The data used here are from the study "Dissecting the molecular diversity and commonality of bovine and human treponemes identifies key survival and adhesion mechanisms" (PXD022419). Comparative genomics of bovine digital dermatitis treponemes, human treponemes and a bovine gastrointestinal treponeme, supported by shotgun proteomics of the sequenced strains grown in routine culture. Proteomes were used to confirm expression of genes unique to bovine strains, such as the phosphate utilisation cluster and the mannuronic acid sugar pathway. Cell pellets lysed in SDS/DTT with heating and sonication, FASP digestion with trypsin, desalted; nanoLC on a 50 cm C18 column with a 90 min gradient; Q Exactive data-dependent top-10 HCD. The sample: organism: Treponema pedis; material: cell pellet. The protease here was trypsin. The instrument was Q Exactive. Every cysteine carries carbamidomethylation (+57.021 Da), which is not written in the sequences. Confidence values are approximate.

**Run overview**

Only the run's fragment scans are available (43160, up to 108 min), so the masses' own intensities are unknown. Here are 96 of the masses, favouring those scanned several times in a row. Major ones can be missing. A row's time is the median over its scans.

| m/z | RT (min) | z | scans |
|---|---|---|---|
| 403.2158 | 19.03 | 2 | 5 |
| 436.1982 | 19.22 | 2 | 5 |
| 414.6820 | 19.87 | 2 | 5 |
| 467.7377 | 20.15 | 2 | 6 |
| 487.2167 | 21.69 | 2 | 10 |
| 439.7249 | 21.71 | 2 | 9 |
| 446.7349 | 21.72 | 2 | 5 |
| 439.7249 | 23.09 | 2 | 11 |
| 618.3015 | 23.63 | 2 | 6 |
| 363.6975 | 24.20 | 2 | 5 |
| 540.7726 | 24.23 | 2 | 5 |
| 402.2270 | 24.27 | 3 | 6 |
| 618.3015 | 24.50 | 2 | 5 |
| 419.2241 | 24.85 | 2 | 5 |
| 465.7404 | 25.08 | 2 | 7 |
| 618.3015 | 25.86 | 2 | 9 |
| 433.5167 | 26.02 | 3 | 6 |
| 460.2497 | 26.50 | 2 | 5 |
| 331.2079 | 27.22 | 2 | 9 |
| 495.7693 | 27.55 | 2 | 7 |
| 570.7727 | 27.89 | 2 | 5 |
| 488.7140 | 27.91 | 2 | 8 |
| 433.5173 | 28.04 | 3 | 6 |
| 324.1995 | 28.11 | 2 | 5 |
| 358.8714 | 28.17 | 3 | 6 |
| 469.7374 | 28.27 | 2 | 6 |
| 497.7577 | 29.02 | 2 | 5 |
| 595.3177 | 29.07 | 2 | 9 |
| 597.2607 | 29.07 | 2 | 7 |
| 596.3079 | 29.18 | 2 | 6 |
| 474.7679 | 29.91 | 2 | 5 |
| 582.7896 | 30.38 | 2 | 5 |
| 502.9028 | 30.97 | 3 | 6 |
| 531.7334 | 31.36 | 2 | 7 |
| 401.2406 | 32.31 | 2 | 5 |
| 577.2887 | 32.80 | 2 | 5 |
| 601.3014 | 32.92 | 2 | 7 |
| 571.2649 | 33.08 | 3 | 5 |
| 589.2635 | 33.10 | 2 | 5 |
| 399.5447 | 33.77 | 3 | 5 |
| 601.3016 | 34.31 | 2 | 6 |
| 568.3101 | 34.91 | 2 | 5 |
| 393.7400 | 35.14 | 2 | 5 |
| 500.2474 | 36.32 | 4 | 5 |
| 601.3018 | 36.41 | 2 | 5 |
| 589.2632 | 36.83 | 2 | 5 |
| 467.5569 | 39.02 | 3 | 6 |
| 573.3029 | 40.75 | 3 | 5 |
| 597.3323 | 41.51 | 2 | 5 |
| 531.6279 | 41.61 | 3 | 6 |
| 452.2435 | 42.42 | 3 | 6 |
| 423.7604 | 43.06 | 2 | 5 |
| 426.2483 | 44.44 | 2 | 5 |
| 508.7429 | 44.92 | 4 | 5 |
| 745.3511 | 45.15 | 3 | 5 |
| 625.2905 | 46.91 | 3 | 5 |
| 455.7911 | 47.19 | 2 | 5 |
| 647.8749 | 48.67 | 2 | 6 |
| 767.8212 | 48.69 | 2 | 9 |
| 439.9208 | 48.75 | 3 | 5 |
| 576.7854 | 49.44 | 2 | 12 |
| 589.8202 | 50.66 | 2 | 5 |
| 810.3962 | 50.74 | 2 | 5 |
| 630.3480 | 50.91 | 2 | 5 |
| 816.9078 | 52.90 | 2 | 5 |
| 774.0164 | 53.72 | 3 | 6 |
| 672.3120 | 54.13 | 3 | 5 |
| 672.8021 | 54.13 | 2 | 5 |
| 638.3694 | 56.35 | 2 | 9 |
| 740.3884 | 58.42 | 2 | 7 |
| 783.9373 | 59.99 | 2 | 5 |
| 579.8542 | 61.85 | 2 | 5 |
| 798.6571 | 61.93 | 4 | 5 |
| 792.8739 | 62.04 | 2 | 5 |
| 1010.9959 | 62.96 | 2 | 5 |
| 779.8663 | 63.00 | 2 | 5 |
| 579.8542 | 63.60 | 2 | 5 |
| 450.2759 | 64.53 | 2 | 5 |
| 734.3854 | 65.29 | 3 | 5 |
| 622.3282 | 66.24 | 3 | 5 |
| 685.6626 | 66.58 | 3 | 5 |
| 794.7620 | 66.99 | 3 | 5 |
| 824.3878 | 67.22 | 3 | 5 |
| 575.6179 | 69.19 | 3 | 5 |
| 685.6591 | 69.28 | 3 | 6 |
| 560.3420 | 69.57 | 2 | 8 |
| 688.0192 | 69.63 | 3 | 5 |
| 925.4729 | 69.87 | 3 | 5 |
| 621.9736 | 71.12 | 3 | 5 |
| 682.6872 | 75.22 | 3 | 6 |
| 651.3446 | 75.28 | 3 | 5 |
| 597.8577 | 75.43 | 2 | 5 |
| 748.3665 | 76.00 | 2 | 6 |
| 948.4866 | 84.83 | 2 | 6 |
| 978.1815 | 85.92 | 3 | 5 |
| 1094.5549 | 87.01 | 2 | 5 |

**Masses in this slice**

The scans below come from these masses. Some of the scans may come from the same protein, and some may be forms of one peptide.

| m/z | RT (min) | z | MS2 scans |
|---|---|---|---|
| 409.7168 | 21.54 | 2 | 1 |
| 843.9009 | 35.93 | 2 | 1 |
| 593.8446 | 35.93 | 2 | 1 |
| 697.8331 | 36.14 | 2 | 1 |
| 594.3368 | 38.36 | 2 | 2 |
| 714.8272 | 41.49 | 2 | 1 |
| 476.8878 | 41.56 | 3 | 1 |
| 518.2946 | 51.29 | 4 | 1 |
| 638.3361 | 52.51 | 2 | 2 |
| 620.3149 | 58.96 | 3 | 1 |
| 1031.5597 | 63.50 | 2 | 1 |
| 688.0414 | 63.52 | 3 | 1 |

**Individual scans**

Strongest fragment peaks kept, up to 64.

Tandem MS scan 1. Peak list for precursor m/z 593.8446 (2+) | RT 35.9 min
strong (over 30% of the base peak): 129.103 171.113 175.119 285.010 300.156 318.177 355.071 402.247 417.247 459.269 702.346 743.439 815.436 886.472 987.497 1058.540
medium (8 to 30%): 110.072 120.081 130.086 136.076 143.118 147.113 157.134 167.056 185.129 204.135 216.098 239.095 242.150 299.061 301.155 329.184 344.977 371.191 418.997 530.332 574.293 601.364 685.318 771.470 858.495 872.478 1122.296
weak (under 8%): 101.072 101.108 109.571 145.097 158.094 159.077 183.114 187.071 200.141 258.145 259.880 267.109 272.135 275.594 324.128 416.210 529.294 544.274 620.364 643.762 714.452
Peak assignments: y1 +K (147.113), y2 +G (204.135), y3 +N (318.177), y4 +V (417.247), y5 +I (530.332), y6 +A (601.364), y7 +I (714.452), y8 +G (771.470), y9 +S (858.495), b2 +IG (171.113), b3 +A (242.150), b4 +S (329.184), b5 +S (416.210), y1-H2O (129.103), y1-NH3 (130.086), y3-NH3 (301.155), a2 (143.118), GAS internal (216.098), SGI internal (258.145), imm K (101.108)
Top hit: IGASSGIAIVNGK [very strong, 99%]
Protein: Deoxyribose-phosphate aldolase (deoC, S5ZSM3, Treponema pedis)

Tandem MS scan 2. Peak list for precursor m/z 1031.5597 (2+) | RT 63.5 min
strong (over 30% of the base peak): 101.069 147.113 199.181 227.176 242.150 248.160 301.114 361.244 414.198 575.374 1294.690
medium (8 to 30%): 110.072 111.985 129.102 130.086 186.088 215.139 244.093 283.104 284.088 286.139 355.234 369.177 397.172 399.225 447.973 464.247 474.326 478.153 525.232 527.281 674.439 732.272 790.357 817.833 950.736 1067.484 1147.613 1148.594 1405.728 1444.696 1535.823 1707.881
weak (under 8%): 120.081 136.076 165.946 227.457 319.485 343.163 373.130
Peak assignments: y1 +K (147.113), y2 +T (248.160), y3 +I (361.244), y4 +L (474.326), y5 +T (575.374), y6 +V (674.439), y10 (1147.613), y11 +F (1294.690), y13 +LQ (1535.823), y15 +GD (1707.881), b2 +LL (227.176), b3 +Q (355.234), b5 +GD (527.281), y1-H2O (129.102), y1-NH3 (130.086), y12-NH3 (1405.728), a2 (199.181), QG internal (186.088), TL internal (215.139), LQ internal (242.150), EN internal (244.093), GDL internal (286.139), QGD internal (301.114), NEV internal (343.163), LQGD internal (414.198), imm Q (101.069), imm F (120.081)
Top hit: LLQGDLQFTENEVTLITK [very strong, 99%]
Protein: Deoxyribose-phosphate aldolase (deoC, S5ZSM3, Treponema pedis)

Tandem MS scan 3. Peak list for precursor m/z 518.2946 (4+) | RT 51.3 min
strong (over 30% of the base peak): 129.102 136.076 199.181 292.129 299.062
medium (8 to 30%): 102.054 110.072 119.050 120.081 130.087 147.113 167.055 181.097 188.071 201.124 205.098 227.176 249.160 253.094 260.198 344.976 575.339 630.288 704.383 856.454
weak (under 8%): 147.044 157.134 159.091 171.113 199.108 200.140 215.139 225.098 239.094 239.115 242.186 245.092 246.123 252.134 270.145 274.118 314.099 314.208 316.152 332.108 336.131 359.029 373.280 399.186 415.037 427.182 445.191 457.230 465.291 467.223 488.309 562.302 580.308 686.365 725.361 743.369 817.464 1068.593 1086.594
Peak assignments: y1 +K (147.113), y2 +I (260.198), y3 +I (373.280), y4 +D (488.309), y5 +S (575.339), y6 +E (704.383), y7 +L (817.464), y10 +PTA (1086.594), b5 (630.288), b6 +L (743.369), b7 +L (856.454), y1-H2O (129.102), y1-NH3 (130.087), y2-H2O (242.186), y6-H2O (686.365), y10-H2O (1068.593), b6-H2O (725.361), a2 (249.160), PTA-H2O internal (252.134), PTA internal (270.145), ESD-H2O internal (314.099), SDI internal (316.152), ESD internal (332.108), LESD internal (445.191), IDHT internal (467.223), imm E (102.054), imm H (110.072), imm Y (136.076)
Top hit: YIDHTLLKPTALESDIIK [very strong, 99%]
Protein: Deoxyribose-phosphate aldolase (deoC, S5ZSM3, Treponema pedis)

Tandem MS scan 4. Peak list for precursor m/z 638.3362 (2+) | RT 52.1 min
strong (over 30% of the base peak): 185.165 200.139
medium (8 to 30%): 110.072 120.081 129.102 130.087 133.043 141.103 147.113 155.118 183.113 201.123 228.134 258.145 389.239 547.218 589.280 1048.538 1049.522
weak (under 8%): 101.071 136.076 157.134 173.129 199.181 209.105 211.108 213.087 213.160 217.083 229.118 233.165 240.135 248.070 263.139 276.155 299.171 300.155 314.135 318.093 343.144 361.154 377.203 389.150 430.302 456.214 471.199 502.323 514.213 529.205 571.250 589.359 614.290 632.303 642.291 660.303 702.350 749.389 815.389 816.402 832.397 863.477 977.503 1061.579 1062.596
Peak assignments: y1 +K (147.113), y2 +E (276.155), y3 +I (389.239), y4 +I (502.323), y5 +S (589.359), y6 +C (749.389), y8 +DI (977.503), y9 +A (1048.538), b2 +NI (228.134), b3 +A (299.171), y1-H2O (129.102), y1-NH3 (130.087), y2-H2O (258.145), b2-NH3 (211.108), a2 (200.139), IAD internal (300.155), ICS-H2O internal (343.144), ICS internal (361.154), DIC internal (389.150), imm C(cam) (133.043)
Top hit: NIADICSIIEK [very strong, 99%]
Protein: Deoxyribose-phosphate aldolase (deoC, S5ZSM3, Treponema pedis)

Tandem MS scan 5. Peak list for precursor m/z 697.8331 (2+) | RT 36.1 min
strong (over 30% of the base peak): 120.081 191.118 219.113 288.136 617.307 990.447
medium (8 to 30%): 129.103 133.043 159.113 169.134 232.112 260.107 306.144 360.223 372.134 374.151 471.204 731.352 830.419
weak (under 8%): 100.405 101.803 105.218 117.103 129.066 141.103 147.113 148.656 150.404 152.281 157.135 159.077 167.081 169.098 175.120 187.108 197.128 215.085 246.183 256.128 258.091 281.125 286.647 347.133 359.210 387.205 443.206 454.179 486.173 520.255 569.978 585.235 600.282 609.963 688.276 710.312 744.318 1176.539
Peak assignments: y1 +K (147.113), y2 +V (246.183), y3 +N (360.223), y4 +C (520.255), y5 +P (617.307), y6 +N (731.352), y7 +V (830.419), y8 +C (990.447), y10 +SV (1176.539), b2 +FA (219.113), b3 +S (306.144), y1-H2O (129.103), y5-NH3 (600.282), b3-H2O (288.136), b4-H2O (387.205), a2 (191.118), AS internal (159.077), SV-CO internal (159.113), SV-H2O internal (169.098), SV internal (187.108), VC-CO internal (232.112), PC internal (258.091), VC internal (260.107), NPC internal (372.134), CVN internal (374.151), CVNP internal (471.204), NPCN internal (486.173), imm F (120.081), imm C(cam) (133.043)
Top hit: FASVCVNPCNVK [very strong, 99%]
Protein: Deoxyribose-phosphate aldolase (deoC, S5ZSM3, Treponema pedis)

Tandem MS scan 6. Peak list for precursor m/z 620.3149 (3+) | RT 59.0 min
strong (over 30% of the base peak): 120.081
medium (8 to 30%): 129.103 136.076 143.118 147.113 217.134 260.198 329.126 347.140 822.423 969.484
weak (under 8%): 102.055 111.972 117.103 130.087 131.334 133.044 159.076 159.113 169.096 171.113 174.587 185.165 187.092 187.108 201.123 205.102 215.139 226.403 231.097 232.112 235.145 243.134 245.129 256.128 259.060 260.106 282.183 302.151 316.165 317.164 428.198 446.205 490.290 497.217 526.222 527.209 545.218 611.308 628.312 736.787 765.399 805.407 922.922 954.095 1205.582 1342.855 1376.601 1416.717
Peak assignments: y1 +K (147.113), y2 +I (260.198), y4 +TE (490.290), y7 +TSS (765.399), y8 +G (822.423), y9 +F (969.484), b2 +VC (260.106), b3 +S (347.140), b4 +V (446.205), y1-H2O (129.103), y1-NH3 (130.087), y8-NH3 (805.407), b3-H2O (329.126), b4-H2O (428.198), b6-H2O (628.312), a2 (232.112), GT internal (159.076), SV-CO internal (159.113), SV-H2O internal (169.096), SV internal (187.108), IS internal (201.123), EI-CO internal (215.139), FP-CO internal (217.134), TE internal (231.097), EI internal (243.134), FP internal (245.129), PFG internal (302.151), imm E (102.055), imm F (120.081), imm C(cam) (133.044)
Top hit: VCSVISFPFGTSSTEIK [very strong, 99%]
Protein: Deoxyribose-phosphate aldolase (deoC, S5ZSM3, Treponema pedis)

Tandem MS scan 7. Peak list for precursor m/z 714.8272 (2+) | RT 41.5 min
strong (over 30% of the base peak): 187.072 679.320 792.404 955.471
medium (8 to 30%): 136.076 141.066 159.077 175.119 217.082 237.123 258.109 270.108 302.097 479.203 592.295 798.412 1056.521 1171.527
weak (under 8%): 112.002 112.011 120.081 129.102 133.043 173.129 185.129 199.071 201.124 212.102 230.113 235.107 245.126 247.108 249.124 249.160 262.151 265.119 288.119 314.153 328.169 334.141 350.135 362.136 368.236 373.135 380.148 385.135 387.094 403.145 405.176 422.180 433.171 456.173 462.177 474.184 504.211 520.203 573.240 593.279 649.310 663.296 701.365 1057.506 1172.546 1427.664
Peak assignments: y1 +R (175.119), y2 +S (262.151), y3 +C (422.180), y4 +G (479.203), y6 +SL (679.320), y7 +I (792.404), y8 +Y (955.471), y9 +T (1056.521), b2 +AD (187.072), b3 +A (258.109), b4 +D (373.135), b5 +T (474.184), y2-NH3 (245.126), y4-NH3 (462.177), b5-H2O (456.173), a2 (159.077), a3 (230.113), IS-CO internal (173.129), DT-H2O internal (199.071), IS internal (201.124), DT internal (217.082), TY-CO internal (237.123), TY-H2O internal (247.108), TY internal (265.119), ADT-H2O internal (270.108), ADT internal (288.119), DAD internal (302.097), DTY-H2O internal (362.136), DTY internal (380.148), DADT internal (403.145), imm C(cam) (133.043), imm Y (136.076)
Top hit: ADADTYISLGCSR [very strong, 99%]
Protein: Deoxyribose-phosphate aldolase (deoC, S5ZSM3, Treponema pedis)

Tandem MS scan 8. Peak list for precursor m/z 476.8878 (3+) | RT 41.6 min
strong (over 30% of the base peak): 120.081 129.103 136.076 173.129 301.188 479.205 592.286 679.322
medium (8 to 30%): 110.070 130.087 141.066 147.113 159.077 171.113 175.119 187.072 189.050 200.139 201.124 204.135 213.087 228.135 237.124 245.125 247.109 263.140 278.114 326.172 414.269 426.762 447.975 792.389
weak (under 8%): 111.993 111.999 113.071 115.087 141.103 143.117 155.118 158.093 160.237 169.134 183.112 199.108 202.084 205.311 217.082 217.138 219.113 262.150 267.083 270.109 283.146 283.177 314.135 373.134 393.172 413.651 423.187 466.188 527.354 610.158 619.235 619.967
Same neutral mass as scan 7, at another charge and at about the same time. Recurring here: that scan's b2, b4, y1, y2, y4, y6 and y7.
Peak assignments: y1 +R (175.119), y2 +S (262.150), y4 +GC (479.205), y5 +L (592.286), y6 +S (679.322), y7 +I (792.389), b2 +AD (187.072), b4 +AD (373.134), y1-NH3 (158.093), y2-NH3 (245.125), b6-H2O (619.235), a2 (159.077), imm Y (136.076)
Top hit: ADADTYISLGCSR [very strong, 99%]
Protein: Deoxyribose-phosphate aldolase (deoC, S5ZSM3, Treponema pedis)
Probably mixed in: TPDILLPGK [z=2] - y1 (147.113), b2 (199.108), y2 (204.135), y3 (301.188), b3 (314.135), y4 (414.269), y5 (527.354)

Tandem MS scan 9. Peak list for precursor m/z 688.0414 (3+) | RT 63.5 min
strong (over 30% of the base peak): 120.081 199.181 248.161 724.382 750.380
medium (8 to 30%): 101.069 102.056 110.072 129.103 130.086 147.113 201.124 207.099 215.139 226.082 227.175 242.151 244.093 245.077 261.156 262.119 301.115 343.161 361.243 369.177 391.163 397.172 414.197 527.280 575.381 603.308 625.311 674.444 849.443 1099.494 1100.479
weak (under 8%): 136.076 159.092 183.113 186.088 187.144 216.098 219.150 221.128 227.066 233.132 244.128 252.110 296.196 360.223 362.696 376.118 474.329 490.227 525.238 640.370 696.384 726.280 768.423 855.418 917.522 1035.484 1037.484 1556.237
Same neutral mass as scan 2, at another charge and at about the same time. Recurring here: scan 2's b2, b5, y1, y2, y3, y4, y5 and y6.
Peak assignments: y1 +K (147.113), y2 +T (248.161), y3 +I (361.243), y4 +L (474.329), y5 +T (575.381), y6 +V (674.444), y8 +NE (917.522), b2 +LL (227.175), b5 +QGD (527.280), b6 +L (640.370), b7 +Q (768.423), y1-H2O (129.103), y1-NH3 (130.086), a2 (199.181), QGD internal (301.115), NEV internal (343.161), LQGD internal (414.197), imm E (102.056), imm F (120.081)
Top hit: LLQGDLQFTENEVTLITK [very strong, 99%]
Protein: Deoxyribose-phosphate aldolase (deoC, S5ZSM3, Treponema pedis)

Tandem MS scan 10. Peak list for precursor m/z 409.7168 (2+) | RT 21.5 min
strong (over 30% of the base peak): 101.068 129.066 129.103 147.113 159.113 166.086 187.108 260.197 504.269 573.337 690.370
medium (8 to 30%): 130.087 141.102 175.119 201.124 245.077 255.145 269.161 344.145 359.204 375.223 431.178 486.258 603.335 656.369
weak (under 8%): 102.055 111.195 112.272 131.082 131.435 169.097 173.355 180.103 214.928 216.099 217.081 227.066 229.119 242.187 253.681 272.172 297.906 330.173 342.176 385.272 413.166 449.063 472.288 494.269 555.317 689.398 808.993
Peak assignments: y1 +K (147.113), y2 +I (260.197), y3 +D (375.223), y4 +E (504.269), y5 +V (603.335), y6 +S (690.370), b2 +GA (129.066), b3 +S (216.099), y1-H2O (129.103), y1-NH3 (130.087), y2-H2O (242.187), y4-H2O (486.258), VED internal (344.145), SVED internal (431.178), imm E (102.055)
Top hit: GASVEDIK [very strong, 99%]
Protein: Deoxyribose-phosphate aldolase (deoC, S5ZSM3, Treponema pedis)

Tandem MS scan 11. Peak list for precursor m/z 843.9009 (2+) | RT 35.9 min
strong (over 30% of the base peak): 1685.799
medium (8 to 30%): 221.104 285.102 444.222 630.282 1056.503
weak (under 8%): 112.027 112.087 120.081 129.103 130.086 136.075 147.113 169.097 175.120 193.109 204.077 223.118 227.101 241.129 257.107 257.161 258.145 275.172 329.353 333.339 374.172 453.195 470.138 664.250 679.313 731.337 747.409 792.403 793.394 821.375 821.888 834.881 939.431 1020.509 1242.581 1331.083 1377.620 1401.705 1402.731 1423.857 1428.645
Peak assignments: y1 +R (175.120), y6 (679.313), y7 +I (792.403), y9 +TY (1056.503), y11 +AD (1242.581), y13 +AD (1428.645), b4 (444.222), b6 +AD (630.282), b7 +T (731.337), b2-NH3 (241.129), precursor-NH3 2+ (834.881), precursor (1685.799), SLG internal (258.145), imm R-NH3 (112.087), imm Y (136.075)
Top hit: TRADADTYISLGCSR at M+1 [very strong, 99%]
Protein: Deoxyribose-phosphate aldolase (deoC, S5ZSM3, Treponema pedis)

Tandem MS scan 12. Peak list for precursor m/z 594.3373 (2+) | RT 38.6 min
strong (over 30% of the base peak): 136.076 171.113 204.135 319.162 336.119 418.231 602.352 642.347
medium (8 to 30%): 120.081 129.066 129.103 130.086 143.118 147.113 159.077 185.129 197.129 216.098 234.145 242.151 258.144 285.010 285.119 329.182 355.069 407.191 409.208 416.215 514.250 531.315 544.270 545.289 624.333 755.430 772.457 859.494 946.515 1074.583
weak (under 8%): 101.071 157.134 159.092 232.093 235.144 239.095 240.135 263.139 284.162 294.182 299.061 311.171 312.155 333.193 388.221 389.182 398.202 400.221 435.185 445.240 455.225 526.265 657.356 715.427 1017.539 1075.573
Against scan 1, the neutral mass is about 0.99 Da heavier. Recurring here: scan 1's b2, b3, b4, b5, y1 and y2. Moved by the same mass: that scan's y3 to 319.162, y4 to 418.231, y5 to 531.315, y6 to 602.352, y8 to 772.457.
Peak assignments: y1 +K (147.113), y2 +G (204.135), y3 +N(+0.98) (319.162), y4 +V (418.231), y5 +I (531.315), y6 +A (602.352), y8 +GI (772.457), y9 +S (859.494), y10 +S (946.515), y12 +GA (1074.583), b2 +IG (171.113), b3 +A (242.151), b4 +S (329.182), b5 +S (416.215), b8 +GIA (657.356), y1-H2O (129.103), y1-NH3 (130.086), y4-H2O (400.221), y8-NH3 (755.430), b4-H2O (311.171), b5-H2O (398.202), b6-H2O (455.225), a2 (143.118), a5 (388.221), GA-CO internal (101.071), GA internal (129.066), IA-CO internal (157.134), AS internal (159.077), IA internal (185.129), GAS internal (216.098), SSG internal (232.093), SGI-H2O internal (240.135), SGI internal (258.144)
Top hit: IGASSGIAIVN(+0.98)GK [very strong, 99%]
Protein: Deoxyribose-phosphate aldolase (deoC, S5ZSM3, Treponema pedis)

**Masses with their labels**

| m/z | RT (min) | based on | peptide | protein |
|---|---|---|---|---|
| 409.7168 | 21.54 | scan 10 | GASVEDIK | deoC |
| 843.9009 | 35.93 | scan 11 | TRADADTYISLGCSR at M+1 | deoC |
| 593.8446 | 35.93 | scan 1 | IGASSGIAIVNGK | deoC |
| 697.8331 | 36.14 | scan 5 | FASVCVNPCNVK | deoC |
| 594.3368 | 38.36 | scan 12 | IGASSGIAIVN(+0.98)GK | deoC |
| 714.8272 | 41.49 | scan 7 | ADADTYISLGCSR | deoC |
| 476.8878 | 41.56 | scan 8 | ADADTYISLGCSR | deoC |
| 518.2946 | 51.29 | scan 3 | YIDHTLLKPTALESDIIK | deoC |
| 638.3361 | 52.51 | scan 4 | NIADICSIIEK | deoC |
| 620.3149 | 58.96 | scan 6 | VCSVISFPFGTSSTEIK | deoC |
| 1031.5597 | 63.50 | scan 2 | LLQGDLQFTENEVTLITK | deoC |
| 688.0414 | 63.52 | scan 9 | LLQGDLQFTENEVTLITK | deoC |

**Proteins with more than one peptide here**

- Scans 1, 2, 3, 4, 5, 6, 7, 8, 9, 10, 11 and 12: 9 peptides of Deoxyribose-phosphate aldolase (deoC, S5ZSM3, Treponema pedis). These scans cover residues 6-23, 33-44, 57-73, 97-114, 136-146, 162-169 and 189-216 of its 216 residues.